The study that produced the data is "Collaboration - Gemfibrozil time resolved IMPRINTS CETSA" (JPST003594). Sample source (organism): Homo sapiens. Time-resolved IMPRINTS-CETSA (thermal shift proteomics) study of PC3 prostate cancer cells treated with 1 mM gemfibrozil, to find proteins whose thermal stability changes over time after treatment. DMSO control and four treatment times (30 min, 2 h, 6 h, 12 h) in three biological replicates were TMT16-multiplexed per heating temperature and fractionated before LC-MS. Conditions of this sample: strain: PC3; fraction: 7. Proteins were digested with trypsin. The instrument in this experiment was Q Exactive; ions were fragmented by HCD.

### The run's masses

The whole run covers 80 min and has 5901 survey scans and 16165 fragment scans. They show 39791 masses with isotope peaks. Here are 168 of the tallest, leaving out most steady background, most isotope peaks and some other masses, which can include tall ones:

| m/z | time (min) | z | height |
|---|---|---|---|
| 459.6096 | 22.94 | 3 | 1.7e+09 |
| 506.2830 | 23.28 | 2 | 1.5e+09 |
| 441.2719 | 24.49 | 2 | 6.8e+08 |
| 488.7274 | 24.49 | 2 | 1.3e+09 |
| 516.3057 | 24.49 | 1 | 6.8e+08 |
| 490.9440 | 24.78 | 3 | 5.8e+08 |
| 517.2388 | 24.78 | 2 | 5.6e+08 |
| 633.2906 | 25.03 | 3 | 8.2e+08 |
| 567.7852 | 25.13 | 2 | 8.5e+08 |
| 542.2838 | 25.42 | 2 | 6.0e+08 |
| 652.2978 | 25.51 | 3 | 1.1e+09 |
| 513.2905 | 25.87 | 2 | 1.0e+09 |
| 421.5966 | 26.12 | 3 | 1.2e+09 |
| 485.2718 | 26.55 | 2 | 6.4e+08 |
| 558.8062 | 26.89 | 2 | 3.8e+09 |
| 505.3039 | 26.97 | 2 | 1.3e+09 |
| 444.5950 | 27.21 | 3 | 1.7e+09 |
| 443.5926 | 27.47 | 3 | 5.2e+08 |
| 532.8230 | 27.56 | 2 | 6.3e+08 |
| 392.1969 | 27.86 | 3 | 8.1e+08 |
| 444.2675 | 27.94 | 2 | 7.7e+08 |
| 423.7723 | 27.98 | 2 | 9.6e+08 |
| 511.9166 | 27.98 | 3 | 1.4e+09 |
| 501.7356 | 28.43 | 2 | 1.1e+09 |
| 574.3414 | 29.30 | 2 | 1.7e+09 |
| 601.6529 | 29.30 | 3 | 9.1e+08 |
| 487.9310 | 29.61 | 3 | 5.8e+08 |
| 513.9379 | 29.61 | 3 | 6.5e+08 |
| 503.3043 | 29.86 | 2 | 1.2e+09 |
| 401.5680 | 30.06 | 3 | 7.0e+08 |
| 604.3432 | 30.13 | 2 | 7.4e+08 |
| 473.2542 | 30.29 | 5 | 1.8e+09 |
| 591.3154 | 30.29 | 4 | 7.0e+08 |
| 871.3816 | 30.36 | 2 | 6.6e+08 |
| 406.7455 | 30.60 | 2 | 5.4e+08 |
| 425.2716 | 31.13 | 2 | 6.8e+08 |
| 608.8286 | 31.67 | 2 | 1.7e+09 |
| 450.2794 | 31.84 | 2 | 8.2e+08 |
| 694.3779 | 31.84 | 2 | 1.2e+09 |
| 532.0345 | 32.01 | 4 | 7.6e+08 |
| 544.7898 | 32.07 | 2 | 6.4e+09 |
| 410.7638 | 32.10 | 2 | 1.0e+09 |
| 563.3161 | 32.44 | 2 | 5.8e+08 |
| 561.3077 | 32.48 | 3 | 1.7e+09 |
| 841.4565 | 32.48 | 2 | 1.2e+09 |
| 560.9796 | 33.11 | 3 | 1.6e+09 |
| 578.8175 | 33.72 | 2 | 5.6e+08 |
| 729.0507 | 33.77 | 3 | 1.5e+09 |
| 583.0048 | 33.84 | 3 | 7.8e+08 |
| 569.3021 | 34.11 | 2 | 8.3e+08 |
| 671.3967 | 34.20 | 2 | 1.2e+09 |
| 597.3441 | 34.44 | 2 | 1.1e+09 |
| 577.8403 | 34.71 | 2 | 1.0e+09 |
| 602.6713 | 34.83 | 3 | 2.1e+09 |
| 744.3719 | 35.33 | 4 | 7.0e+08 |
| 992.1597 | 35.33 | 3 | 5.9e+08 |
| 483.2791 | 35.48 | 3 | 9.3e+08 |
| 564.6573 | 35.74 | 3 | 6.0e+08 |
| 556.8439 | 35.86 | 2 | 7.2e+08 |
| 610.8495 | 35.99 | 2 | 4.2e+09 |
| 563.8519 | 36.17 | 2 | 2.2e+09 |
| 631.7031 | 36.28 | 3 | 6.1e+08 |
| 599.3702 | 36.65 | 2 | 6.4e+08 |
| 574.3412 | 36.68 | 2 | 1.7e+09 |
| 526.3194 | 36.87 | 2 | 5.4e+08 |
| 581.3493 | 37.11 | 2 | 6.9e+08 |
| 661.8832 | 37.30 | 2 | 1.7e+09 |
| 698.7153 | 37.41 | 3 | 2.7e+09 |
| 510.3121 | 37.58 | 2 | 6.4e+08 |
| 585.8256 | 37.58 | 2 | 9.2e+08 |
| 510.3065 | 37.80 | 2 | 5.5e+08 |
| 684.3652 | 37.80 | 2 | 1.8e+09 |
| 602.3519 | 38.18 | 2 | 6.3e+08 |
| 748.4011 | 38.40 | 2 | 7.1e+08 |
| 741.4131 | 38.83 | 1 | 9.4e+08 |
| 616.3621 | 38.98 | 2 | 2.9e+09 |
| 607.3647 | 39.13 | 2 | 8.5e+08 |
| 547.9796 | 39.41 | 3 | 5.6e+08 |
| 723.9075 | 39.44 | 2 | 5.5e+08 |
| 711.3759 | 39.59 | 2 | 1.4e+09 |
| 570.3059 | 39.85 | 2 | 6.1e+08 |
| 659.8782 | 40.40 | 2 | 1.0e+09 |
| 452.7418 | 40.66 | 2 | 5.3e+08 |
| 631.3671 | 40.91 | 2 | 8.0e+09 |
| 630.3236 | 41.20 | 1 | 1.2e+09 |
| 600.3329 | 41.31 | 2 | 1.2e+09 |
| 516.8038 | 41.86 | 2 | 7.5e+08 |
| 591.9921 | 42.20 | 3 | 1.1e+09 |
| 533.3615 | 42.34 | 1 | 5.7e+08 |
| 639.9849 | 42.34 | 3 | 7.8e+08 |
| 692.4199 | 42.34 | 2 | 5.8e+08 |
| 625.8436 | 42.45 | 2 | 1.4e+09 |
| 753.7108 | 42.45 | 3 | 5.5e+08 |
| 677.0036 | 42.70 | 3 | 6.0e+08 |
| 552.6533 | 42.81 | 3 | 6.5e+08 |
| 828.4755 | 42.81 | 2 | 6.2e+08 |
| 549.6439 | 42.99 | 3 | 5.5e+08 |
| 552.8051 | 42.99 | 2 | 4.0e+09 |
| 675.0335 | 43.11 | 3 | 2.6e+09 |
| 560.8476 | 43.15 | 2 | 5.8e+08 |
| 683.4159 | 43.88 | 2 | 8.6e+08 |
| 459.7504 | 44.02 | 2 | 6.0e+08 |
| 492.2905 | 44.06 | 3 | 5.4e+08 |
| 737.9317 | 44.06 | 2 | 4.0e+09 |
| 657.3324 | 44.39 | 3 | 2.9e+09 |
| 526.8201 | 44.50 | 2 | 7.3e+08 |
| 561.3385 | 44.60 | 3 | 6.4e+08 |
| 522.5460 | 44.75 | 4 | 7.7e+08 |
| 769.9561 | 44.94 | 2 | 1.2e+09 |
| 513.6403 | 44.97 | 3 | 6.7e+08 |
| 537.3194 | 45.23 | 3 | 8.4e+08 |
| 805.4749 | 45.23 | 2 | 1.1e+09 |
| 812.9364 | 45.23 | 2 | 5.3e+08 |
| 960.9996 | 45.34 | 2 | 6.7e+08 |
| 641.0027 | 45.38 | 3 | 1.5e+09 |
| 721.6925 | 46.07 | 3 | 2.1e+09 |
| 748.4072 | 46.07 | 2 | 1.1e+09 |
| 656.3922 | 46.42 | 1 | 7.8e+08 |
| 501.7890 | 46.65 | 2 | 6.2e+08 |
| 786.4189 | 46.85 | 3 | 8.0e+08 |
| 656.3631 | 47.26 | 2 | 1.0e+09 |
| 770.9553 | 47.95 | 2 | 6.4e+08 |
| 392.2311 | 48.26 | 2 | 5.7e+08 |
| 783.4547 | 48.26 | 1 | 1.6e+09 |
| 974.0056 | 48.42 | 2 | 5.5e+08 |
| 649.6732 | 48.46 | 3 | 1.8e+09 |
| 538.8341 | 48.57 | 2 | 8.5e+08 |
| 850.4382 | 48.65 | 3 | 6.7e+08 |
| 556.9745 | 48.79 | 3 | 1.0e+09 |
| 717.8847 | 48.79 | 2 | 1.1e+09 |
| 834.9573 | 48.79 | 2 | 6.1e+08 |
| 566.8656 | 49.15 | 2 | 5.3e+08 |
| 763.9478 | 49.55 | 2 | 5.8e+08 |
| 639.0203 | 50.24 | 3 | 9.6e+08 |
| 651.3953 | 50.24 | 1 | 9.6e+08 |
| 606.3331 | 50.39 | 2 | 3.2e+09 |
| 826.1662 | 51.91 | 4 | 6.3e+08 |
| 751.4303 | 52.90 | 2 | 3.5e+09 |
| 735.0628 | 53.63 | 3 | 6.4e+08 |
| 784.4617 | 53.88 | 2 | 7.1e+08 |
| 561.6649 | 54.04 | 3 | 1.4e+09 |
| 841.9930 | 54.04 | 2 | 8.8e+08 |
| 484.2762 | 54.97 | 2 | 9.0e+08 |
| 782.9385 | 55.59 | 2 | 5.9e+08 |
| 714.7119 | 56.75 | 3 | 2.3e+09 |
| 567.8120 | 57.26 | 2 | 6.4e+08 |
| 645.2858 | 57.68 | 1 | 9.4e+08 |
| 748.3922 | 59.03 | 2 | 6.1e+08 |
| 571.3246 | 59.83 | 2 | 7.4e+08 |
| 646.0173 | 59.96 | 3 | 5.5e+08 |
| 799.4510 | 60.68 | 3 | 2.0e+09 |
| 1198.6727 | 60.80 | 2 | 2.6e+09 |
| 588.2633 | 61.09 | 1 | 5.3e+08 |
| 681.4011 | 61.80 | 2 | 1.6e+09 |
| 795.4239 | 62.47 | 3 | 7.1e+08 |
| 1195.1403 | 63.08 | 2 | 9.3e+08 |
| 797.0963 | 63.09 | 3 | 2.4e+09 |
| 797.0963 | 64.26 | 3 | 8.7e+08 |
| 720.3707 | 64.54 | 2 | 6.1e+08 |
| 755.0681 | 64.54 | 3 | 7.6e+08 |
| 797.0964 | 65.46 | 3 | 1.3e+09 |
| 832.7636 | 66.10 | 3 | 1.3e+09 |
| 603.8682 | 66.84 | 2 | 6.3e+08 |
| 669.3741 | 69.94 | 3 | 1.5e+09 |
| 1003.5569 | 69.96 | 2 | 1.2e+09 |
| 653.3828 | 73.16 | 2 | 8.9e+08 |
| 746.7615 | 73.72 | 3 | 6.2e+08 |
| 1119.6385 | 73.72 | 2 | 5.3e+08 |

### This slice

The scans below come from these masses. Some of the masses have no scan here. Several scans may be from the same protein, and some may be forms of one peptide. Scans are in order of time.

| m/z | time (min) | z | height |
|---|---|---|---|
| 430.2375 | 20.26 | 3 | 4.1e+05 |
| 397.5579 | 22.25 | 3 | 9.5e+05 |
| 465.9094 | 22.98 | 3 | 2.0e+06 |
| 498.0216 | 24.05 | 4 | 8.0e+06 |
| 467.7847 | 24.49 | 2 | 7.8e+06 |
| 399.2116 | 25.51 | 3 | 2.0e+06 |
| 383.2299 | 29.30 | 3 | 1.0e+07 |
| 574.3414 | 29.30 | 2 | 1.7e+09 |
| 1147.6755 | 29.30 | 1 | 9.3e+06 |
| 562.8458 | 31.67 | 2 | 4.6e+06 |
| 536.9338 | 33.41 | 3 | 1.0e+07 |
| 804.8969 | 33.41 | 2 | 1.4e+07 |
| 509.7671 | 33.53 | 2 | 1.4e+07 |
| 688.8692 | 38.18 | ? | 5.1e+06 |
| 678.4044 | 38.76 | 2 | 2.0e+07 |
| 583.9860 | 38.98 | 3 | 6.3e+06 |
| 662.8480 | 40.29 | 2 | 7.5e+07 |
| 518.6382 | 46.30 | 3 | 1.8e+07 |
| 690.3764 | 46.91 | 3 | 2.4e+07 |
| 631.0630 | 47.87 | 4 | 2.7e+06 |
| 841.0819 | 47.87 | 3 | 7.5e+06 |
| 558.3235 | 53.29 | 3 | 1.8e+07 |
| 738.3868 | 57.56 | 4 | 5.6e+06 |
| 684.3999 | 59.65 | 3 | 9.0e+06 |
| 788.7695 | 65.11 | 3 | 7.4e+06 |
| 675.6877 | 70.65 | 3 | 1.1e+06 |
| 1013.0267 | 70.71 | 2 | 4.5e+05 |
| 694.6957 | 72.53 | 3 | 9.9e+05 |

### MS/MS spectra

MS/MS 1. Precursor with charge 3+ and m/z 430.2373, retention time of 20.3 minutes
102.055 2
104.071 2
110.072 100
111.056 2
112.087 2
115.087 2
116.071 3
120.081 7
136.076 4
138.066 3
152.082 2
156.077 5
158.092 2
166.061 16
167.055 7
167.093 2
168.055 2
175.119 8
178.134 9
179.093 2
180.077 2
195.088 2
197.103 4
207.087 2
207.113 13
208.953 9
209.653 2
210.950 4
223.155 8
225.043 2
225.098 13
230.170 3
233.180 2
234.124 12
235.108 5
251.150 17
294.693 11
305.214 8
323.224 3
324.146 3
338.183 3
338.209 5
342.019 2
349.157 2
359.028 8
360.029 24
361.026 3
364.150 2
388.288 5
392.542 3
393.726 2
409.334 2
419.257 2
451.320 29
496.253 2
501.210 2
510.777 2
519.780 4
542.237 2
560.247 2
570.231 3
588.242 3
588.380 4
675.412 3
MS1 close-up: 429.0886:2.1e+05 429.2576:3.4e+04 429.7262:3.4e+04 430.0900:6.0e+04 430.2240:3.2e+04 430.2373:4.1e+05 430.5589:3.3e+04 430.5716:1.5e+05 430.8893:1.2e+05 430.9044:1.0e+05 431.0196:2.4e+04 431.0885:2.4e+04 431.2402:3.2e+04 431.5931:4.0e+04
Fragment assignments:
451.320 → y1 +K(+304.21)
588.380 → y2 +H
294.693 → y2²⁺
675.412 → y3 +S
338.209 → y3²⁺
519.780 → y6²⁺ +SFE
392.542 → y7³⁺ +H
251.150 → b2 +LH
338.183 → b3 +S
393.726 → y4-H2O²⁺
510.777 → y6-H2O²⁺
234.124 → b4-H2O²⁺
223.155 → a2
197.103 → internal HS-CO
207.087 → internal HS-H2O
207.113 → internal SF-CO
225.098 → internal HS
235.108 → internal SF
364.150 → internal SFE
501.210 → internal HSFE
102.055 → imm E
110.072 → imm H
120.081 → imm F
305.214 → tag ion
Best candidate: LHSFESHK(+304.21) (95%)
Source protein: Histone-binding protein RBBP4 (RBBP4, Q09028)

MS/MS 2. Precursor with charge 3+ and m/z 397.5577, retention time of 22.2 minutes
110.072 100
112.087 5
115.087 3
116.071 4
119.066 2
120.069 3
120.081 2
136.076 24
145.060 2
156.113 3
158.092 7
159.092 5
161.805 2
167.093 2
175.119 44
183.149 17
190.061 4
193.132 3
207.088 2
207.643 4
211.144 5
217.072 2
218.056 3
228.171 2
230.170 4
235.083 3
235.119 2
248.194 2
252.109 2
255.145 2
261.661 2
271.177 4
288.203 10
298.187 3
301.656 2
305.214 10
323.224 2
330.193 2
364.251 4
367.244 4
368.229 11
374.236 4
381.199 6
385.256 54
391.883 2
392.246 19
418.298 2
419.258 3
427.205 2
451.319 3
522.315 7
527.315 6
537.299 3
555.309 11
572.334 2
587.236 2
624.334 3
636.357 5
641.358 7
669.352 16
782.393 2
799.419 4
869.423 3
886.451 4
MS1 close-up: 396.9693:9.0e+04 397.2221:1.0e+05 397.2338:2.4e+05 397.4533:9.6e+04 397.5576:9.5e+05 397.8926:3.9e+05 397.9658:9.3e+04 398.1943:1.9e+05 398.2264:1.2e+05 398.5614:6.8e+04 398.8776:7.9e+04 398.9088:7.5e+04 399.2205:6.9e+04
Fragment assignments:
175.119 → y1 +R
288.203 → y2 +I
385.256 → y3 +P
193.132 → y3²⁺
522.315 → y4 +H
261.661 → y4²⁺
636.357 → y5 +N
799.419 → y6 +Y
392.246 → b1 +(+304.21)-S
555.309 → b2 +Y
669.352 → b3 +N
158.092 → y1-NH3
271.177 → y2-NH3
367.244 → y3-H2O
368.229 → y3-NH3
782.393 → y6-NH3
537.299 → b2-H2O
364.251 → a1
527.315 → a2
641.358 → a3
391.883 → parent-NH3³⁺
183.149 → internal PI-CO
211.144 → internal PI
235.119 → internal HP
252.109 → internal NH
110.072 → imm H
112.087 → imm R-NH3
136.076 → imm Y
305.214 → tag ion
Best candidate: (+304.21)-SYNHPIR (99%)
Source protein: NAD kinase (NADK, O95544)

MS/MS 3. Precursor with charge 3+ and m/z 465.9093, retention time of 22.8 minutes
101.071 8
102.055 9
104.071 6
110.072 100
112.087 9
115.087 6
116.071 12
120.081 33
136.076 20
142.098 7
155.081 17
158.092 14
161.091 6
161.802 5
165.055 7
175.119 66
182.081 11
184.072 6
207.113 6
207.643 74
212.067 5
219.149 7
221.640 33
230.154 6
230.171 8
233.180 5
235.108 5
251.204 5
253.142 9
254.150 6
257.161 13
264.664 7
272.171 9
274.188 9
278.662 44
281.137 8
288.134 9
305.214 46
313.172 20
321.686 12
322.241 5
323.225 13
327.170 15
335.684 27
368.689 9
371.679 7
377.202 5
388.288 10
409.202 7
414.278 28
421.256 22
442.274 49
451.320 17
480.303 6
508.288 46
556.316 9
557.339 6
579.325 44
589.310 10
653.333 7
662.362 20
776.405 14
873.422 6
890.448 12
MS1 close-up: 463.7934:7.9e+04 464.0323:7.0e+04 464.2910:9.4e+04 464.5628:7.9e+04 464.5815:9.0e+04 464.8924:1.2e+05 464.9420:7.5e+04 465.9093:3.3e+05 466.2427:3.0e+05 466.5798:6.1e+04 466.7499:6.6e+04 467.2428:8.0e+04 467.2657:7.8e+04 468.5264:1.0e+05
Fragment assignments:
175.119 → y1 +R
274.188 → y2 +V
421.256 → y3 +F
508.288 → y4 +S
579.325 → y5 +A
442.274 → b1 +(+304.21)-H
221.640 → b1²⁺
556.316 → b2 +N
278.662 → b2²⁺
335.684 → b3²⁺ +N
409.202 → b4²⁺ +M(+15.99)
158.092 → y1-NH3
257.161 → y2-NH3
662.362 → y6-CH4SO
776.405 → y7-CH4SO
890.448 → y8-CH4SO
653.333 → b3-NH3
327.170 → b3-NH3²⁺
414.278 → a1
207.113 → internal SF-CO
235.108 → internal SF
110.072 → imm H
112.087 → imm R-NH3
120.081 → imm F
305.214 → tag ion
Best candidate: (+304.21)-HNNM(+15.99)ASFVR (99%)
Source protein: Heat shock factor protein 1 (HSF1, Q00613) (or a close relative)

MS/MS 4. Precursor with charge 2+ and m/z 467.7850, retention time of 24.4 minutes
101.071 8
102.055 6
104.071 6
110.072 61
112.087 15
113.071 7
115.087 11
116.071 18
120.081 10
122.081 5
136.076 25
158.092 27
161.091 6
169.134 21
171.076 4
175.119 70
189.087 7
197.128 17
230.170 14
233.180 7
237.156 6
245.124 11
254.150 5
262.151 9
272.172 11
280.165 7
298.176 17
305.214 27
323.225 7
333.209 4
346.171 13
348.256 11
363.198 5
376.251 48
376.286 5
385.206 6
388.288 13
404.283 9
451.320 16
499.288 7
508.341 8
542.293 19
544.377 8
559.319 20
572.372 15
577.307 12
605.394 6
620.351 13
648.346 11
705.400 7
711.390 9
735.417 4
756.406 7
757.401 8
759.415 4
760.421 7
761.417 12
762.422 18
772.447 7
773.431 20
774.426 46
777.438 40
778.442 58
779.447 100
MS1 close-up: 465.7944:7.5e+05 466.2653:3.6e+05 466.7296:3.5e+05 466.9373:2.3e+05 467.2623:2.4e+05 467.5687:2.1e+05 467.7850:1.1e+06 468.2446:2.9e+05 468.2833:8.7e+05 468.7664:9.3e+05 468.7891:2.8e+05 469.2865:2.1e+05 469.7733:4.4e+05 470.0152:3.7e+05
Fragment assignments: none made
Best candidate: no peptide assigned

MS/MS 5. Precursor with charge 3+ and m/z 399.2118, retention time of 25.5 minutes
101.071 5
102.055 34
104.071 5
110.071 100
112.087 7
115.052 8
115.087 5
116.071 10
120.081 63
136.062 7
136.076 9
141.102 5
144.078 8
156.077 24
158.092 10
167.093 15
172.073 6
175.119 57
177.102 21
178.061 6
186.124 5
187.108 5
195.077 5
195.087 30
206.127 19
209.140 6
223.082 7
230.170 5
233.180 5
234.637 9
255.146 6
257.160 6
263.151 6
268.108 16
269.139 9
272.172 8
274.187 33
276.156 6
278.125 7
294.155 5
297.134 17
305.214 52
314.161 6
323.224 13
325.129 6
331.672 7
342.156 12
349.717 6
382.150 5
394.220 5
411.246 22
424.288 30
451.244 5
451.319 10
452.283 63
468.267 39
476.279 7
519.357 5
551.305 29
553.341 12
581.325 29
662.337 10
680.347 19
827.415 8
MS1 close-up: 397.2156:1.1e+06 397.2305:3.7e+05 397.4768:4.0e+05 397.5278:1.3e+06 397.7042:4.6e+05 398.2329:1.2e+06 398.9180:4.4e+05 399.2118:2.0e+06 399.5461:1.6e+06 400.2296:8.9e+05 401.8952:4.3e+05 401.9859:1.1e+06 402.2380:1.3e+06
Fragment assignments:
175.119 → y1 +R
274.187 → y2 +V
411.246 → y3 +H
206.127 → y3²⁺
468.267 → y4 +G
234.637 → y4²⁺
452.283 → b1 +(+304.21)-F
581.325 → b2 +E
158.092 → y1-NH3
257.160 → y2-NH3
394.220 → y3-NH3
451.244 → y4-NH3
551.305 → y5-CH4SO
680.347 → y6-CH4SO
424.288 → a1
167.093 → internal GH-CO
195.087 → internal GH
294.155 → internal GHV
102.055 → imm E
110.071 → imm H
112.087 → imm R-NH3
120.081 → imm F
305.214 → tag ion
Best candidate: (+304.21)-FEM(+15.99)GHVR (99%)
Source protein: Procollagen-lysine,2-oxoglutarate 5-dioxygenase 1 (PLOD1, Q02809)

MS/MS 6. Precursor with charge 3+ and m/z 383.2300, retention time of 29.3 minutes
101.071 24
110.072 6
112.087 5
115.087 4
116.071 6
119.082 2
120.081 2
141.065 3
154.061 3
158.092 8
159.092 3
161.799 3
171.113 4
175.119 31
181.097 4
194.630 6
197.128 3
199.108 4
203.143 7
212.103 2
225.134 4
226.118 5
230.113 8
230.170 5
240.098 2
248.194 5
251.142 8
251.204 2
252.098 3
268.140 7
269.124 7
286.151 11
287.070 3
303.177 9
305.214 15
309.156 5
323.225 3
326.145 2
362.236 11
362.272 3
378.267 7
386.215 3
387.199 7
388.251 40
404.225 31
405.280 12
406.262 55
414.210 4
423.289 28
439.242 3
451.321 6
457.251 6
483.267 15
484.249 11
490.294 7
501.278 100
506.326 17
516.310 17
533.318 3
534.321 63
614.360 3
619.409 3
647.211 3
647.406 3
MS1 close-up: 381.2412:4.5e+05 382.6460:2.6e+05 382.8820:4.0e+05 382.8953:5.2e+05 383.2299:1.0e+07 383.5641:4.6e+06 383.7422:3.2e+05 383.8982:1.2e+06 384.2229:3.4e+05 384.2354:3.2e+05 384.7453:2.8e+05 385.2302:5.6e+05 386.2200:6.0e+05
Fragment assignments:
175.119 → y1 +R
303.177 → y2 +Q
404.225 → y3 +T
501.278 → y4 +P
251.142 → y4²⁺
614.360 → y5 +I
406.262 → b1 +(+304.21)-T
534.321 → b2 +Q
647.406 → b3 +I
158.092 → y1-NH3
286.151 → y2-NH3
386.215 → y3-H2O
387.199 → y3-NH3
483.267 → y4-H2O
484.249 → y4-NH3
516.310 → b2-H2O
378.267 → a1
506.326 → a2
619.409 → a3
171.113 → internal PT-CO
181.097 → internal PT-H2O
199.108 → internal PT
212.103 → internal TQ-H2O
230.113 → internal TQ
101.071 → imm Q
112.087 → imm R-NH3
305.214 → tag ion
Best candidate: (+304.21)-TQIPTQR (99%)
Source protein: Proteasome subunit alpha type-1 (PSMA1, P25786)

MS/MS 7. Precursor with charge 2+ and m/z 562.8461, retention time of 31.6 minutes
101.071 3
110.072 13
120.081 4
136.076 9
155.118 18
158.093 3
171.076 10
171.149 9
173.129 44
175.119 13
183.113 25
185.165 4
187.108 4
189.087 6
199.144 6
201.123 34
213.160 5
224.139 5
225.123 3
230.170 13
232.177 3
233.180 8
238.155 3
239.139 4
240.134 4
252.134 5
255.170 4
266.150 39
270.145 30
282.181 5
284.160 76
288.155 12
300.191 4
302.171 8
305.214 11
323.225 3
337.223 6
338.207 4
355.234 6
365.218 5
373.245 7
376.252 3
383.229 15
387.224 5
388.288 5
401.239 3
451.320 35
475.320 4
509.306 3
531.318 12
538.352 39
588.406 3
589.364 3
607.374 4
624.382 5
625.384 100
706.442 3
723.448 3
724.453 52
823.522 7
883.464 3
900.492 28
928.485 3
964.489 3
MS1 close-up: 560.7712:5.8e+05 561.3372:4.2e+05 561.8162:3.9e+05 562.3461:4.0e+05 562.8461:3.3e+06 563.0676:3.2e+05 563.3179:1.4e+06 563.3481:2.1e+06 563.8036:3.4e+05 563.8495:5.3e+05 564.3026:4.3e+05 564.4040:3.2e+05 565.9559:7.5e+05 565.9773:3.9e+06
Fragment assignments:
451.320 → y1 +K(+304.21)
538.352 → y2 +S
625.384 → y3 +S
724.453 → y4 +V
823.522 → y5 +V
201.123 → b2 +IS
302.171 → b3 +T
401.239 → b4 +V
607.374 → y3-H2O
706.442 → y4-H2O
183.113 → b2-H2O
284.160 → b3-H2O
383.229 → b4-H2O
173.129 → a2
373.245 → a4
171.076 → internal ST-H2O
171.149 → internal VV-CO
187.108 → internal VS
189.087 → internal ST
199.144 → internal VV
270.145 → internal STV-H2O
282.181 → internal TVV-H2O
288.155 → internal STV
300.191 → internal TVV
387.224 → internal STVV
305.214 → tag ion
Best candidate: ISTVVSSK(+304.21) (99%)
Source protein: Signal recognition particle 14 kDa protein (SRP14, P37108)

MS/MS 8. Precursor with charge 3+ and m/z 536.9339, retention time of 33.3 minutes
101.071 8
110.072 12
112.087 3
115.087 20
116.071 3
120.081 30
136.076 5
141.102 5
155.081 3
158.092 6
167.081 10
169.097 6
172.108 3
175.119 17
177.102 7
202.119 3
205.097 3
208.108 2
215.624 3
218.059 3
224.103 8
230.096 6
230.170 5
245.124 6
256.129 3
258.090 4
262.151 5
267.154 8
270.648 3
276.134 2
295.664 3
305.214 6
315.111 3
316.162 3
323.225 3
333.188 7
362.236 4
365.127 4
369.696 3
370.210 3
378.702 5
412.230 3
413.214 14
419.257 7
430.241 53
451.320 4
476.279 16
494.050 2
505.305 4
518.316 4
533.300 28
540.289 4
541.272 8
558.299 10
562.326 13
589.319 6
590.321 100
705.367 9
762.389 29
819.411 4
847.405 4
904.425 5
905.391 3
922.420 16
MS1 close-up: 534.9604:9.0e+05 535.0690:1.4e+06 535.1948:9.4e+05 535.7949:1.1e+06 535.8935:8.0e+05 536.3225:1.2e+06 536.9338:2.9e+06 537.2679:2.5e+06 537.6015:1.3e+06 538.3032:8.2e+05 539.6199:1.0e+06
Fragment assignments:
175.119 → y1 +R
262.151 → y2 +S
333.188 → y3 +A
430.241 → y4 +P
215.624 → y4²⁺
558.299 → y5 +Q
705.367 → y6 +F
762.389 → y7 +G
922.420 → y8 +C(+57.02)
362.236 → b1 +(+304.21)-G
419.257 → b2 +G
476.279 → b3 +G
533.300 → b4 +G
590.321 → b5 +G
847.405 → b7 +PC(+57.02)
904.425 → b8 +G
158.092 → y1-NH3
245.124 → y2-NH3
316.162 → y3-NH3
412.230 → y4-H2O
413.214 → y4-NH3
540.289 → y5-H2O
541.272 → y5-NH3
270.648 → y5-H2O²⁺
905.391 → y8-NH3
505.305 → a4
562.326 → a5
819.411 → a7
141.102 → internal PA-CO
155.081 → internal GP
169.097 → internal PA
177.102 → internal GF-CO
205.097 → internal GF
218.059 → internal C(+57.02)G
230.096 → internal PC(+57.02)-CO
256.129 → internal PAS
258.090 → internal PC(+57.02)
276.134 → internal FQ
315.111 → internal GPC(+57.02)
365.127 → internal C(+57.02)GF
101.071 → imm Q
112.087 → imm R-NH3
120.081 → imm F
305.214 → tag ion
Best candidate: (+304.21)-GGGGGPC(+57.02)GFQPASR (99%)
Source protein: Transcriptional regulator protein Pur-beta (PURB, Q96QR8)

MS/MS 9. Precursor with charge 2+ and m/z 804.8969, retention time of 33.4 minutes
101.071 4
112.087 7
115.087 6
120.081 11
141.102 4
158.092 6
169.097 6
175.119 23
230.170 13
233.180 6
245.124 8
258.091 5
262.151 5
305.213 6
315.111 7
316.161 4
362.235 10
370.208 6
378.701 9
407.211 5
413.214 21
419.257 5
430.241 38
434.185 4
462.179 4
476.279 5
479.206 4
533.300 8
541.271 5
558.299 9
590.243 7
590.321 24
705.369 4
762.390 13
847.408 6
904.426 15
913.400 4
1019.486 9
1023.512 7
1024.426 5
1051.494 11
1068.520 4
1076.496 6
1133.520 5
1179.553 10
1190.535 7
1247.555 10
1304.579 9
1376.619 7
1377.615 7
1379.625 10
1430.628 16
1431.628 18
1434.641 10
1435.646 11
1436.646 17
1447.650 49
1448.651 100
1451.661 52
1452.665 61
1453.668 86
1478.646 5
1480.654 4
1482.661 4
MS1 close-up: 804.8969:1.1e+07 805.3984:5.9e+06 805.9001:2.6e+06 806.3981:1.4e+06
Same neutral mass as scan 8, at another charge and at about the same time. Recurring here: scan 8's b7, b8, y1, y2, y4, y5, y6 and y7.
Fragment assignments:
175.119 → y1 +R
262.151 → y2 +S
430.241 → y4 +PA
558.299 → y5 +Q
705.369 → y6 +F
762.390 → y7 +G
1076.496 → y10 +GPC(+57.02)
1133.520 → y11 +G
1190.535 → y12 +G
1247.555 → y13 +G
362.235 → b1 +(+304.21)-G
419.257 → b2 +G
476.279 → b3 +G
533.300 → b4 +G
590.321 → b5 +G
847.408 → b7 +PC(+57.02)
904.426 → b8 +G
1051.494 → b9 +F
1179.553 → b10 +Q
158.092 → y1-NH3
245.124 → y2-NH3
316.161 → y3-NH3
413.214 → y4-NH3
541.271 → y5-NH3
315.111 → internal GPC(+57.02)
462.179 → internal PC(+57.02)GF
590.243 → internal PC(+57.02)GFQ
101.071 → imm Q
112.087 → imm R-NH3
120.081 → imm F
305.213 → tag ion
Best candidate: (+304.21)-GGGGGPC(+57.02)GFQPASR (99%)
Source protein: Transcriptional regulator protein Pur-beta (PURB, Q96QR8)

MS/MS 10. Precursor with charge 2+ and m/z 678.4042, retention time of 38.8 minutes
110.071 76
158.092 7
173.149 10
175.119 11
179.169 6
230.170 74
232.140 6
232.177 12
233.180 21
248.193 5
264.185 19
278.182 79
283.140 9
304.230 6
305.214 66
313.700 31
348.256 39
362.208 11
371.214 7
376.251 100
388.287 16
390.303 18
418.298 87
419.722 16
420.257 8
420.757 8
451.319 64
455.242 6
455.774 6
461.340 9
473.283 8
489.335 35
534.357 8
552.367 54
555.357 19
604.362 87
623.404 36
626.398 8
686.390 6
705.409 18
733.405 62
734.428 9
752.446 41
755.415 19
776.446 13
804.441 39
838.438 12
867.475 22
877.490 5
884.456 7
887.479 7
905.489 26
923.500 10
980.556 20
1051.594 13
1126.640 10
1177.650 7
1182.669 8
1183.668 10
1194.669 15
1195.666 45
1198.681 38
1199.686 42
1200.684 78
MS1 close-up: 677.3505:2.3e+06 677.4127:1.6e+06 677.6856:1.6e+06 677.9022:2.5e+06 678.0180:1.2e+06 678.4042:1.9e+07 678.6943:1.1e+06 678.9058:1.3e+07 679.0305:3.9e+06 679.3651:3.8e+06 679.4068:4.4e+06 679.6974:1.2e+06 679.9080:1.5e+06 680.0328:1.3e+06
Fragment assignments:
451.319 → y1 +K(+304.21)
552.367 → y2 +T
623.404 → y3 +A
752.446 → y4 +E
867.475 → y5 +D
980.556 → y6 +L
376.251 → b1 +(+304.21)-A
489.335 → b2 +L
604.362 → b3 +D
733.405 → b4 +E
804.441 → b5 +A
905.489 → b6 +T
534.357 → y2-H2O
887.479 → b6-H2O
348.256 → a1
461.340 → a2
705.409 → a4
776.446 → a5
877.490 → a6
305.214 → tag ion
Best candidate: (+304.21)-ALDEATK(+304.21) (99%)
Source protein: Medium-chain specific acyl-CoA dehydrogenase, mitochondrial (ACADM, P11310)

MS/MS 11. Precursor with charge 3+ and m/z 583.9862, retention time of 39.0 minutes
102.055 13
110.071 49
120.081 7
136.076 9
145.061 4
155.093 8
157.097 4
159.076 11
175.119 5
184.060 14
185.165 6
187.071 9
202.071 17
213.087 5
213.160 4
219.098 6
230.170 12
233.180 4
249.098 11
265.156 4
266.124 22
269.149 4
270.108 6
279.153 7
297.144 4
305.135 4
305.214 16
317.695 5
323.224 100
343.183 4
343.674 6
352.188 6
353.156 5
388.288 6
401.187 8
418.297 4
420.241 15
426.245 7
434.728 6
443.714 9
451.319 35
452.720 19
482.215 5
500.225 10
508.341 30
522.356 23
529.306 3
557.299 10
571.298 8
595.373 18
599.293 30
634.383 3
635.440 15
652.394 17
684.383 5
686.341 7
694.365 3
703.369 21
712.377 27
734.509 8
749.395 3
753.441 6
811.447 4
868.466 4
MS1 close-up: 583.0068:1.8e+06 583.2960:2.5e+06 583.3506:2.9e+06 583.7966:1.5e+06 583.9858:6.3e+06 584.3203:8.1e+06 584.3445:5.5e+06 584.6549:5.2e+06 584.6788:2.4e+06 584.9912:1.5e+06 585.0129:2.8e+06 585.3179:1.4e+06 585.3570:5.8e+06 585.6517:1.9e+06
Fragment assignments:
451.319 → y1 +K(+304.21)
508.341 → y2 +G
595.373 → y3 +S
652.394 → y4 +G
753.441 → y5 +T
266.124 → b2 +HQ
353.156 → b3 +S
500.225 → b4 +F
599.293 → b5 +V
712.377 → b6 +L
811.447 → b7 +V
868.466 → b8 +G
634.383 → y4-H2O
317.695 → y4-H2O²⁺
249.098 → b2-NH3
482.215 → b4-H2O
694.365 → b6-H2O
571.298 → a5
684.383 → a6
102.055 → imm E
110.071 → imm H
120.081 → imm F
305.214 → tag ion
Best candidate: HQSFVLVGETGSGK(+304.21) (99%)
Source protein: ATP-dependent RNA helicase DHX15 (DHX15, O43143)

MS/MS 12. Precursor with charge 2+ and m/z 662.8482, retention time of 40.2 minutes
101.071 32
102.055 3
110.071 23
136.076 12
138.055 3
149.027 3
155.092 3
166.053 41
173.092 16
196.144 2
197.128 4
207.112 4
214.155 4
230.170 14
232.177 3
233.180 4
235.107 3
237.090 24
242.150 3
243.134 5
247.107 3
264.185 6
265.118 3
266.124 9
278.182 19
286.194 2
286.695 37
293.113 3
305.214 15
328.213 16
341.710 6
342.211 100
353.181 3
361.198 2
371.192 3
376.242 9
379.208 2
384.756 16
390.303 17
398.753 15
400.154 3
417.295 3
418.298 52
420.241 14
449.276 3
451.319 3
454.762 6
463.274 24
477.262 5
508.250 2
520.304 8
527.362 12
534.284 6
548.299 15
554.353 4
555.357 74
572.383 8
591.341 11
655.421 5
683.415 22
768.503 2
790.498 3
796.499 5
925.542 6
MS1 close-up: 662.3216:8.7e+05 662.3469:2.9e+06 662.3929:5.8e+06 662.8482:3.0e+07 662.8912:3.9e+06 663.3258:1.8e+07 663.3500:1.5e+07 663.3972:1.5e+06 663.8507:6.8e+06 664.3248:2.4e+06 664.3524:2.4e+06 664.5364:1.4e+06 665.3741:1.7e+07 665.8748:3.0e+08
Fragment assignments:
166.053 → y1 +M(+15.99)
237.090 → y2 +A
400.154 → y3 +Y
418.298 → b1 +(+304.21)-I
555.357 → b2 +H
683.415 → b3 +Q
796.499 → b4 +I
398.753 → b4²⁺
925.542 → b5 +E
463.274 → b5²⁺
173.092 → y2-CH4SO
454.762 → b5-NH3²⁺
390.303 → a1
527.362 → a2
655.421 → a3
768.503 → a4
207.112 → internal YA-CO
214.155 → internal QI-CO
235.107 → internal YA
242.150 → internal QI
243.134 → internal IE
265.118 → internal EY-CO
266.124 → internal HQ
293.113 → internal EY
353.181 → internal QIE-H2O
371.192 → internal QIE
379.208 → internal HQI
508.250 → internal HQIE
101.071 → imm Q
102.055 → imm E
110.071 → imm H
136.076 → imm Y
305.214 → tag ion
Best candidate: (+304.21)-IHQIEYAM(+15.99) (99%)
Source protein: Proteasome subunit alpha type-1 (PSMA1, P25786)

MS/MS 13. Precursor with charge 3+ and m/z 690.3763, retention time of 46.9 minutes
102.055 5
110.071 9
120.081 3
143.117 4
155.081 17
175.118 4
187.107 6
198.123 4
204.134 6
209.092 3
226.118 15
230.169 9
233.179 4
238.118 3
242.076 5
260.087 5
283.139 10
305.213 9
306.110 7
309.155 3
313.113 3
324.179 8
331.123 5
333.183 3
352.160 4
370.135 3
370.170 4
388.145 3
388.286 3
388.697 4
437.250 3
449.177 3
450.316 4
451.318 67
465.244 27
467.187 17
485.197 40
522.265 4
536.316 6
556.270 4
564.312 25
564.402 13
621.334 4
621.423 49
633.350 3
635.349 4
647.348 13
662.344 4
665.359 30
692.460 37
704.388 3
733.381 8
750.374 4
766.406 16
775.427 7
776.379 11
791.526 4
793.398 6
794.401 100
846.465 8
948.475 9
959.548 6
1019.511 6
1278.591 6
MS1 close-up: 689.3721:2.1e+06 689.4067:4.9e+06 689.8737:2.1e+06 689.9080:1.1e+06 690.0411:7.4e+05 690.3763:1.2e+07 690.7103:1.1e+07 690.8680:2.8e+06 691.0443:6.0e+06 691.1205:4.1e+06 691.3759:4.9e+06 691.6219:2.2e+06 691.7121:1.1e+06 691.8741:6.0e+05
Fragment assignments:
451.318 → y1 +K(+304.21)
564.402 → y2 +I
621.423 → y3 +G
692.460 → y4 +A
791.526 → y5 +V
465.244 → b1 +(+304.21)-C(+57.02)
564.312 → b2 +V
665.359 → b3 +T
794.401 → b4 +E
948.475 → b6 +PG
1019.511 → b7 +A
1278.591 → b10 +GSD
647.348 → b3-H2O
437.250 → a1
536.316 → a2
766.406 → a4
155.081 → internal PG
226.118 → internal PGA
242.076 → internal GSD-H2O
260.087 → internal GSD
283.139 → internal PGAG
331.123 → internal AGSD
370.170 → internal PGAGS
485.197 → internal PGAGSD
102.055 → imm E
305.213 → tag ion
Best candidate: (+304.21)-C(+57.02)VTEPGAGSDVAGIK(+304.21) (99%)
Source protein: Medium-chain specific acyl-CoA dehydrogenase, mitochondrial (ACADM, P11310)

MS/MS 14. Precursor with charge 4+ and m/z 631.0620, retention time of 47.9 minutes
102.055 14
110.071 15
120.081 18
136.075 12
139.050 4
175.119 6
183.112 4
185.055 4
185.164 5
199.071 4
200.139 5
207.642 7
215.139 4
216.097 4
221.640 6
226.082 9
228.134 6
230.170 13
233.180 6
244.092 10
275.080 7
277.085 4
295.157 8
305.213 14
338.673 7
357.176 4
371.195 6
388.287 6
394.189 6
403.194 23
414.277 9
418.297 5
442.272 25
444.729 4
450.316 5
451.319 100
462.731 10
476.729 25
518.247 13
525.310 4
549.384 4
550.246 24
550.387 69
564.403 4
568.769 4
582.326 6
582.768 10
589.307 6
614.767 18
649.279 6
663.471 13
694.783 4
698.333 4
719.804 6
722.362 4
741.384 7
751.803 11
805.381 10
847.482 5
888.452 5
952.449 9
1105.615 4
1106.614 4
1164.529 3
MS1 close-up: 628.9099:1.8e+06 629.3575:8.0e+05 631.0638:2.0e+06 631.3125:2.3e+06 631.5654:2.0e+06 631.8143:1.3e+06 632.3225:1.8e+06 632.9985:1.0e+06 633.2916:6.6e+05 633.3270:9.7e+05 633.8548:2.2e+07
Fragment assignments:
451.319 → y1 +K(+304.21)
550.387 → y2 +V
663.471 → y3 +L
442.272 → b1 +(+304.21)-H
221.640 → b1²⁺
589.307 → b2 +M(+15.99)
295.157 → b2²⁺
338.673 → b3²⁺ +S
805.381 → b4 +E
403.194 → b4²⁺
952.449 → b5 +F
476.729 → b5²⁺
550.246 → b6²⁺ +M(+15.99)
614.767 → b7²⁺ +E
694.783 → b8²⁺ +C(+57.02)
751.803 → b9²⁺ +N
525.310 → b2-CH4SO
741.384 → b4-CH4SO
394.189 → b4-H2O²⁺
888.452 → b5-CH4SO
1164.529 → b7-CH4SO
414.277 → a1
200.139 → internal NL-CO
216.097 → internal NE-CO
226.082 → internal NE-H2O
228.134 → internal NL
244.092 → internal NE
275.080 → internal C(+57.02)N
277.085 → internal M(+15.99)E
357.176 → internal LNE
102.055 → imm E
110.071 → imm H
120.081 → imm F
305.213 → tag ion
Best candidate: (+304.21)-HM(+15.99)SEFM(+15.99)EC(+57.02)NLNELVK(+304.21) (99%)
Source protein: Proteasome subunit alpha type-1 (PSMA1, P25786)

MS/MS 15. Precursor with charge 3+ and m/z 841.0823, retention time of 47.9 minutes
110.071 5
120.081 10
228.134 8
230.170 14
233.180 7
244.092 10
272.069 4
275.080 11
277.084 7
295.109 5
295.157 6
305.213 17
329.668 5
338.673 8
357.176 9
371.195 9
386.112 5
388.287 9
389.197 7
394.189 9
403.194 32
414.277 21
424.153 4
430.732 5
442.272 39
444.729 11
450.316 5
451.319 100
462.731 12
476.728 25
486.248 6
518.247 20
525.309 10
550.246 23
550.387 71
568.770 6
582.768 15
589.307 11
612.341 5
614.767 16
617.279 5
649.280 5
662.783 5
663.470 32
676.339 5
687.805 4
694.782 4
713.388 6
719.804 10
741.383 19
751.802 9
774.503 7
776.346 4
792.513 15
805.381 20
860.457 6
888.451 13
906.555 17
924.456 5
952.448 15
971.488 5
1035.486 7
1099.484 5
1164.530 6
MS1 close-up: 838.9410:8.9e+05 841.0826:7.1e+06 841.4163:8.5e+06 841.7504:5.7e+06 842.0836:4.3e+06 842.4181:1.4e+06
Same neutral mass as scan 14, in a different charge state and at about the same time. The peaks in common include that scan's b5²⁺, b6²⁺, b7²⁺, b8²⁺, b9²⁺, y1, y2 and y3.
Fragment assignments:
451.319 → y1 +K(+304.21)
550.387 → y2 +V
663.470 → y3 +L
792.513 → y4 +E
906.555 → y5 +N
442.272 → b1 +(+304.21)-H
589.307 → b2 +M(+15.99)
295.157 → b2²⁺
676.339 → b3 +S
338.673 → b3²⁺
805.381 → b4 +E
403.194 → b4²⁺
952.448 → b5 +F
476.728 → b5²⁺
1099.484 → b6 +M(+15.99)
550.246 → b6²⁺
614.767 → b7²⁺ +E
694.782 → b8²⁺ +C(+57.02)
751.802 → b9²⁺ +N
774.503 → y4-H2O
525.309 → b2-CH4SO
612.341 → b3-CH4SO
329.668 → b3-H2O²⁺
741.383 → b4-CH4SO
394.189 → b4-H2O²⁺
888.451 → b5-CH4SO
1035.486 → b6-CH4SO
1164.530 → b7-CH4SO
414.277 → a1
924.456 → a5
228.134 → internal NL
244.092 → internal NE
275.080 → internal C(+57.02)N
277.084 → internal M(+15.99)E
295.109 → internal FM(+15.99)
357.176 → internal LNE
424.153 → internal EFM(+15.99)
110.071 → imm H
120.081 → imm F
305.213 → tag ion
Best candidate: (+304.21)-HM(+15.99)SEFM(+15.99)EC(+57.02)NLNELVK(+304.21) (99%)
Source protein: Proteasome subunit alpha type-1 (PSMA1, P25786)

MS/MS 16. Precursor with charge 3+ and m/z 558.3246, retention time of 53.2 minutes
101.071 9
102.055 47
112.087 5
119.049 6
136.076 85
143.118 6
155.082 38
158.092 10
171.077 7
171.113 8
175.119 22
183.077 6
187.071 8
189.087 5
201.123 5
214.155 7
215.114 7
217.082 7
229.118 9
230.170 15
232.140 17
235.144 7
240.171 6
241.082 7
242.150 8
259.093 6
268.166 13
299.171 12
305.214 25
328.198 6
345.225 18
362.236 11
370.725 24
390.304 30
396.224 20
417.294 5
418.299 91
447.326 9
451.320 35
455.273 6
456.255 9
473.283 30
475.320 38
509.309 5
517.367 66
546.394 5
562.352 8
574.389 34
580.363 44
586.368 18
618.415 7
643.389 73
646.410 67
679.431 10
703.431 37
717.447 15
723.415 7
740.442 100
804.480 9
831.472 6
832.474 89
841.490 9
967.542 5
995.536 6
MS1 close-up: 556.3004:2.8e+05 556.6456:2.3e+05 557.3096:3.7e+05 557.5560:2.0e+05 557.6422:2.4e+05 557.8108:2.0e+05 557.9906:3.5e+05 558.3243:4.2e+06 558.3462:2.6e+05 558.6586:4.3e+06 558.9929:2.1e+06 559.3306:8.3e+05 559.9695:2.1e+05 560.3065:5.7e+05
Fragment assignments:
175.119 → y1 +R
232.140 → y2 +G
345.225 → y3 +I
473.283 → y4 +Q
586.368 → y5 +I
643.389 → y6 +G
740.442 → y7 +P
370.725 → y7²⁺
841.490 → y8 +T
418.299 → b1 +(+304.21)-I
517.367 → b2 +V
646.410 → b3 +E
717.447 → b4 +A
832.474 → b5 +D
158.092 → y1-NH3
215.114 → y2-NH3
328.198 → y3-NH3
455.273 → y4-H2O
456.255 → y4-NH3
723.415 → y7-NH3
390.304 → a1
618.415 → a3
804.480 → a5
143.118 → internal GI-CO
155.082 → internal PG
171.113 → internal GI
187.071 → internal AD
189.087 → internal DT-CO
201.123 → internal VE-CO
214.155 → internal IQ-CO
217.082 → internal DT
229.118 → internal VE
242.150 → internal IQ
268.166 → internal PGI
299.171 → internal GIQ
396.224 → internal PGIQ
509.309 → internal PGIQI
101.071 → imm Q
102.055 → imm E
112.087 → imm R-NH3
305.214 → tag ion
Best candidate: (+304.21)-IVEADTPGIQIGR (99%)
Source protein: Medium-chain specific acyl-CoA dehydrogenase, mitochondrial (ACADM, P11310)

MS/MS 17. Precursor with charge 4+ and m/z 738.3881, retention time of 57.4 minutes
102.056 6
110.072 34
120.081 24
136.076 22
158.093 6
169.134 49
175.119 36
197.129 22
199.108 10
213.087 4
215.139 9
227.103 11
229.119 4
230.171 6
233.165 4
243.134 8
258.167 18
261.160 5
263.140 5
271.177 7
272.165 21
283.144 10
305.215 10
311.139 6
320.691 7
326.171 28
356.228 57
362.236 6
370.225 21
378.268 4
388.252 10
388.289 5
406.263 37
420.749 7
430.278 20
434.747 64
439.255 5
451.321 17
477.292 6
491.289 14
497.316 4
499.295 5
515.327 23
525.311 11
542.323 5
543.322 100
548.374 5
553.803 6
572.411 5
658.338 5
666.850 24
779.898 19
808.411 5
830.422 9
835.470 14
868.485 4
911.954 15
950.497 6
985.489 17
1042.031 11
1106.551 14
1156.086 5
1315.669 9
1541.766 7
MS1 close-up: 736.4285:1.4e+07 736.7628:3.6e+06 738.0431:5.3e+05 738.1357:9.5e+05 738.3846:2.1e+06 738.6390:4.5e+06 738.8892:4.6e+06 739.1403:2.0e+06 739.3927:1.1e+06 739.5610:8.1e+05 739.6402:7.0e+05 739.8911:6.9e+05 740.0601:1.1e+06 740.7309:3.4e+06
Fragment assignments:
175.119 → y1 +R
430.278 → y4 +AAI
835.470 → y7 +YLE
950.497 → y8 +D
553.803 → y9²⁺ +R
666.850 → y11²⁺ +PE
779.898 → y13²⁺ +PE
830.422 → y14²⁺ +T
911.954 → y15²⁺ +Y
985.489 → y16²⁺ +F
1042.031 → y17²⁺ +I
1106.551 → y18²⁺ +E
1156.086 → y19²⁺ +V
406.263 → b1 +(+304.21)-T
543.322 → b2 +H
272.165 → b2²⁺
320.691 → b3²⁺ +P
370.225 → b4²⁺ +V
868.485 → b5 +E
434.747 → b5²⁺
491.289 → b6²⁺ +I
158.093 → y1-NH3
271.177 → y2-NH3
1315.669 → y11-NH3
658.338 → y11-NH3²⁺
1541.766 → y13-NH3
525.311 → b2-H2O
378.268 → a1
515.327 → a2
169.134 → internal PV-CO
197.129 → internal PV
199.108 → internal TP
215.139 → internal EI-CO
227.103 → internal PE
229.119 → internal VE
233.165 → internal IF-CO
243.134 → internal EI
261.160 → internal IF
283.144 → internal FY-CO
311.139 → internal FY
326.171 → internal PVE
439.255 → internal PVEI
102.056 → imm E
110.072 → imm H
120.081 → imm F
136.076 → imm Y
305.215 → tag ion
Best candidate: (+304.21)-THPVEIFYTPEPERDYLEAAIR (99%)
Source protein: ATP-dependent RNA helicase DHX15 (DHX15, O43143)

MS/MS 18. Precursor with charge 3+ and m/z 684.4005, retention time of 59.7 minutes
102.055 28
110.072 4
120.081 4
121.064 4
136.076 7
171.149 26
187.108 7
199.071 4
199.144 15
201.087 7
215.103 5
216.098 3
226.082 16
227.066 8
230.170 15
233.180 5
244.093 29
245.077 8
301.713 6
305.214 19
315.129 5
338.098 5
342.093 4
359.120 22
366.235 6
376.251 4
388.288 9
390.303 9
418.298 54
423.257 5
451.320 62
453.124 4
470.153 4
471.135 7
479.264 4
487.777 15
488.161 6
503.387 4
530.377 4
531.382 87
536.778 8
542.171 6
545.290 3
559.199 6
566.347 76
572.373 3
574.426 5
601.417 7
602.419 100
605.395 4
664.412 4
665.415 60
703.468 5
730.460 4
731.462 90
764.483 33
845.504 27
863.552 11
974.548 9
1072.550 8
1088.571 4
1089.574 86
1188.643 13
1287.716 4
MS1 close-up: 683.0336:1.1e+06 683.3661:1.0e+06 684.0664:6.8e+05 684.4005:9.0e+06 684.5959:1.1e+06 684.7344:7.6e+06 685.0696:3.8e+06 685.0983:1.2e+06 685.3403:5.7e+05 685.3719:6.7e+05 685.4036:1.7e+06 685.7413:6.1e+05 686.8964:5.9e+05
Fragment assignments:
451.320 → y1 +K(+304.21)
566.347 → y2 +D
665.415 → y3 +V
764.483 → y4 +V
863.552 → y5 +V
418.298 → b1 +(+304.21)-L
531.382 → b2 +L
602.419 → b3 +A
731.462 → b4 +E
845.504 → b5 +N
974.548 → b6 +E
1089.574 → b7 +D
1188.643 → b8 +V
1287.716 → b9 +V
1072.550 → b7-NH3
390.303 → a1
503.387 → a2
574.426 → a3
703.468 → a4
171.149 → internal VV-CO
187.108 → internal DV-CO
199.144 → internal VV
201.087 → internal AE
215.103 → internal DV
216.098 → internal EN-CO
226.082 → internal EN-H2O
227.066 → internal ED-H2O
244.093 → internal EN
245.077 → internal ED
315.129 → internal AEN
359.120 → internal NED
488.161 → internal ENED
102.055 → imm E
305.214 → tag ion
Best candidate: (+304.21)-LLAENEDVVVVDK(+304.21) (99%)
Source protein: Pseudouridylate synthase RPUSD2 (RPUSD2, Q8IZ73)

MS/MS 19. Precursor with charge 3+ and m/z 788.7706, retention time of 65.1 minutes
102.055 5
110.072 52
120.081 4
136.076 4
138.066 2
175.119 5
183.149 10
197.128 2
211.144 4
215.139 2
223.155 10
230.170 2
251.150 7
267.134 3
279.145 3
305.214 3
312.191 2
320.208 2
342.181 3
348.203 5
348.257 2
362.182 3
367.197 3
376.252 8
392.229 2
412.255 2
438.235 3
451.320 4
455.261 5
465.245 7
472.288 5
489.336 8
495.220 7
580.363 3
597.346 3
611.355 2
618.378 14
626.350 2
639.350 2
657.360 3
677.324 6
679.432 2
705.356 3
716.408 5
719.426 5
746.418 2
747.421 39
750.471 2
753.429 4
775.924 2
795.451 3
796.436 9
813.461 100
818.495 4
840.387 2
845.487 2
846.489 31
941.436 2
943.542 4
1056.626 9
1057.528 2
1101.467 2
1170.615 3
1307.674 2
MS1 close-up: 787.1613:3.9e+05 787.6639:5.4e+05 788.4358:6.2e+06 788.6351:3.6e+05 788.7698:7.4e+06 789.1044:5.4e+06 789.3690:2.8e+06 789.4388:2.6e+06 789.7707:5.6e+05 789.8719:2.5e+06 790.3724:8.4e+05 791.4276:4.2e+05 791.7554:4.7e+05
Fragment assignments:
175.119 → y1 +R
472.288 → y4 +PSL
716.408 → y6 +PF
813.461 → y7 +P
1057.528 → y9 +ED
1170.615 → y10 +I
1307.674 → y11 +H
376.252 → b1 +(+304.21)-A
489.336 → b2 +L
618.378 → b3 +E
747.421 → b4 +E
846.489 → b5 +V
943.542 → b6 +P
1056.626 → b7 +I
597.346 → b8²⁺ +H
775.924 → b11²⁺ +IED
455.261 → y4-NH3
795.451 → y7-H2O
796.436 → y7-NH3
348.257 → a1
719.426 → a4
818.495 → a5
183.149 → internal PI-CO
197.128 → internal VP
211.144 → internal PI
223.155 → internal IH-CO
251.150 → internal IH
342.181 → internal PPF
348.203 → internal PIH
495.220 → internal HIED
639.350 → internal PPFPSL
705.356 → internal PIHIED
102.055 → imm E
110.072 → imm H
120.081 → imm F
305.214 → tag ion
Best candidate: (+304.21)-ALEEVPIHIEDPPFPSLR isolated at M+1 (99%)
Source protein: F-actin-uncapping protein LRRC16A (CARMIL1, Q5VZK9)

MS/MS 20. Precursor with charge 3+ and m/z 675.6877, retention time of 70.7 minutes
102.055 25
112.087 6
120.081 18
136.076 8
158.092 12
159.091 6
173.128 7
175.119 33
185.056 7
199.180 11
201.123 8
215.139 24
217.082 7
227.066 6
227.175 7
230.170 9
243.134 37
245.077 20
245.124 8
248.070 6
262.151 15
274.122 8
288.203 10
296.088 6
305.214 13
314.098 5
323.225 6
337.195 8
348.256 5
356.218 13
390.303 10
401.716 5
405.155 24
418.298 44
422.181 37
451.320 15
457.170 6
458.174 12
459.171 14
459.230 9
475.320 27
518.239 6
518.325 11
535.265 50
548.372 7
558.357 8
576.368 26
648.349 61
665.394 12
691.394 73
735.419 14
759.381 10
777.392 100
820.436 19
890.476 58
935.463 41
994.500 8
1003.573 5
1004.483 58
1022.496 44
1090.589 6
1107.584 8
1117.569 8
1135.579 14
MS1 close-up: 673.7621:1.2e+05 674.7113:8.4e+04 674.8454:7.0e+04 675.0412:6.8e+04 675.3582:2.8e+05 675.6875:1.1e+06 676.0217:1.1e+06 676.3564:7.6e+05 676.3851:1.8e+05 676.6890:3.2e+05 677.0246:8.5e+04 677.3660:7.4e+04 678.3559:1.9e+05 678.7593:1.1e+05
Fragment assignments:
175.119 → y1 +R
262.151 → y2 +S
422.181 → y3 +C(+57.02)
535.265 → y4 +I
648.349 → y5 +I
777.392 → y6 +E
890.476 → y7 +I
1090.589 → y9 +SL
418.298 → b1 +(+304.21)-L
475.320 → b2 +G
576.368 → b3 +T
691.394 → b4 +D
820.436 → b5 +E
935.463 → b6 +D
1022.496 → b7 +S
1135.579 → b8 +L
158.092 → y1-NH3
245.124 → y2-NH3
405.155 → y3-NH3
518.239 → y4-NH3
759.381 → y6-H2O
558.357 → b3-H2O
1004.483 → b7-H2O
1117.569 → b8-H2O
390.303 → a1
548.372 → a3
994.500 → a7
1107.584 → a8
173.128 → internal SL-CO
199.180 → internal LI-CO
201.123 → internal SL
215.139 → internal IE-CO
217.082 → internal TD
227.066 → internal DE-H2O
227.175 → internal LI
243.134 → internal IE
245.077 → internal DE
248.070 → internal C(+57.02)S
274.122 → internal IC(+57.02)
356.218 → internal LIE
102.055 → imm E
112.087 → imm R-NH3
305.214 → tag ion
Best candidate: (+304.21)-LGTDEDSLIEIIC(+57.02)SR (99%)
Source protein: Annexin A2 (ANXA2, P07355) (or a close relative)

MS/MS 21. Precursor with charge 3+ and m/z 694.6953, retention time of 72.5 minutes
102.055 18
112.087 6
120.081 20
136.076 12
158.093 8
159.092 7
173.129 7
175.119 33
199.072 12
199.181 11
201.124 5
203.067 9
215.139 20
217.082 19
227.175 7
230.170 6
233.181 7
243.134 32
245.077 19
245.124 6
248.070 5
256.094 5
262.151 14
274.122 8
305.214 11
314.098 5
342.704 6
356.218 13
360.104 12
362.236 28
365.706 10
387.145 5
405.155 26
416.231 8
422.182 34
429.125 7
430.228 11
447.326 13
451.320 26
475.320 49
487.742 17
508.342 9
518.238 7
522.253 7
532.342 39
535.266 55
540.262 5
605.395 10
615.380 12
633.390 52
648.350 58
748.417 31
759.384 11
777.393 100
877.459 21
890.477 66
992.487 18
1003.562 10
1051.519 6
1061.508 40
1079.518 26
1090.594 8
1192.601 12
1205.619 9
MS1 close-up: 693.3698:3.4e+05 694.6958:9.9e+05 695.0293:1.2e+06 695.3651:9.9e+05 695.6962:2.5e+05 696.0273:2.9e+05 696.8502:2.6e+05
Compared with scan 20, the neutral mass is about 57.02 Da heavier. Shared peaks include scan 20's y1, y2, y3, y4, y5, y6, y7 and y9. Shifted by that mass: scan 20's b1 to 475.320 (b2 here), b2 to 532.342 (b3 here), b3 to 633.390 (b4 here), b4 to 748.417 (b5 here), b5 to 877.459 (b6 here).
Fragment assignments:
175.119 → y1 +R
262.151 → y2 +S
422.182 → y3 +C(+57.02)
535.266 → y4 +I
648.350 → y5 +I
777.393 → y6 +E
890.477 → y7 +I
1003.562 → y8 +L
1090.594 → y9 +S
1205.619 → y10 +D
362.236 → b1 +(+304.21)-G
475.320 → b2 +L
532.342 → b3 +G
633.390 → b4 +T
748.417 → b5 +D
877.459 → b6 +E
992.487 → b7 +D
1079.518 → b8 +S
1192.601 → b9 +L
158.093 → y1-NH3
245.124 → y2-NH3
405.155 → y3-NH3
518.238 → y4-NH3
759.384 → y6-H2O
615.380 → b4-H2O
1061.508 → b8-H2O
447.326 → a2
605.395 → a4
1051.519 → a8
173.129 → internal SL-CO
199.072 → internal TD-H2O
199.181 → internal LI-CO
201.124 → internal SL
203.067 → internal DS
215.139 → internal IE-CO
217.082 → internal TD
227.175 → internal LI
243.134 → internal IE
245.077 → internal DE
248.070 → internal C(+57.02)S
274.122 → internal IC(+57.02)
356.218 → internal LIE
360.104 → internal DED
102.055 → imm E
112.087 → imm R-NH3
305.214 → tag ion
Best candidate: (+304.21)-GLGTDEDSLIEIIC(+57.02)SR (99%)
Source protein: Annexin A2 (ANXA2, P07355) (or a close relative)

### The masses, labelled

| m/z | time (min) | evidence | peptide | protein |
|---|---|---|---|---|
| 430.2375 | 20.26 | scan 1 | LHSFESHK(+304.21) | RBBP4 |
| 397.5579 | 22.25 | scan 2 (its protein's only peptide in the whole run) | (+304.21)-SYNHPIR | NADK (rests on one peptide) |
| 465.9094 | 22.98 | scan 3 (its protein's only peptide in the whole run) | (+304.21)-HNNM(+15.99)ASFVR | HSF1 (or a close relative) (rests on one peptide) |
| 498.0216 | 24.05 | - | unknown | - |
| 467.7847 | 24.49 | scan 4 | unknown | - |
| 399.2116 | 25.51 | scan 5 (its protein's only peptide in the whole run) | (+304.21)-FEM(+15.99)GHVR | PLOD1 (rests on one peptide) |
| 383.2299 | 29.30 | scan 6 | (+304.21)-TQIPTQR | PSMA1 |
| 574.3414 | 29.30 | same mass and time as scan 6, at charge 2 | (+304.21)-TQIPTQR | PSMA1 |
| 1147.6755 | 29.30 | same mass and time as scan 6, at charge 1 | (+304.21)-TQIPTQR | PSMA1 |
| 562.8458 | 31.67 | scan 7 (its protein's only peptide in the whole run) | ISTVVSSK(+304.21) | SRP14 (rests on one peptide) |
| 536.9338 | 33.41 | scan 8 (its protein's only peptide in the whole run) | (+304.21)-GGGGGPC(+57.02)GFQPASR | PURB (rests on one peptide) |
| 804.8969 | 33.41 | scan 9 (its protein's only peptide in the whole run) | (+304.21)-GGGGGPC(+57.02)GFQPASR | PURB (rests on one peptide) |
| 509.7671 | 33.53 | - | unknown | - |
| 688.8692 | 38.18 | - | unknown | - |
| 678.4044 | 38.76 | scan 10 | (+304.21)-ALDEATK(+304.21) | ACADM |
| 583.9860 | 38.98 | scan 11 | HQSFVLVGETGSGK(+304.21) | DHX15 |
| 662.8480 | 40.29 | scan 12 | (+304.21)-IHQIEYAM(+15.99) | PSMA1 |
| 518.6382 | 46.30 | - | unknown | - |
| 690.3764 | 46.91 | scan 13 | (+304.21)-C(+57.02)VTEPGAGSDVAGIK(+304.21) | ACADM |
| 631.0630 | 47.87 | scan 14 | (+304.21)-HM(+15.99)SEFM(+15.99)EC(+57.02)NLNELVK(+304.21) | PSMA1 |
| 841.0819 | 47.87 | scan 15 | (+304.21)-HM(+15.99)SEFM(+15.99)EC(+57.02)NLNELVK(+304.21) | PSMA1 |
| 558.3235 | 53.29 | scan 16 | (+304.21)-IVEADTPGIQIGR | ACADM |
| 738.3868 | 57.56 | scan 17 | (+304.21)-THPVEIFYTPEPERDYLEAAIR | DHX15 |
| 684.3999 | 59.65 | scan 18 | (+304.21)-LLAENEDVVVVDK(+304.21) | RPUSD2 |
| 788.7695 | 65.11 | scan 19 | (+304.21)-ALEEVPIHIEDPPFPSLR isolated at M+1 | CARMIL1 |
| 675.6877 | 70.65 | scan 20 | (+304.21)-LGTDEDSLIEIIC(+57.02)SR | ANXA2 (or a close relative) |
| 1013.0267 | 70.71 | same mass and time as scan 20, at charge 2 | (+304.21)-LGTDEDSLIEIIC(+57.02)SR | ANXA2 (or a close relative) |
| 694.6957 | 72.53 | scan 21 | (+304.21)-GLGTDEDSLIEIIC(+57.02)SR | ANXA2 (or a close relative) |

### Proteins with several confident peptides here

- Scans 6, 12, 14 and 15: 3 peptides of Proteasome subunit alpha type-1 (PSMA1, P25786). These scans cover residues 19-26, 116-122 and 175-189 of its 263 residues.
- Scans 10, 13 and 16: 3 peptides of Medium-chain specific acyl-CoA dehydrogenase, mitochondrial (ACADM, P11310). These scans cover residues 159-173, 223-235 and 295-301 of its 421 residues.
- Scans 11 and 17: 2 peptides of ATP-dependent RNA helicase DHX15 (DHX15, O43143). These scans cover residues 153-166 and 316-337 of its 795 residues.
- Scans 20 and 21: 2 peptides of Annexin A2 (ANXA2, P07355). These scans cover residues 120-135 of its 339 residues. Each could also come from a close relative.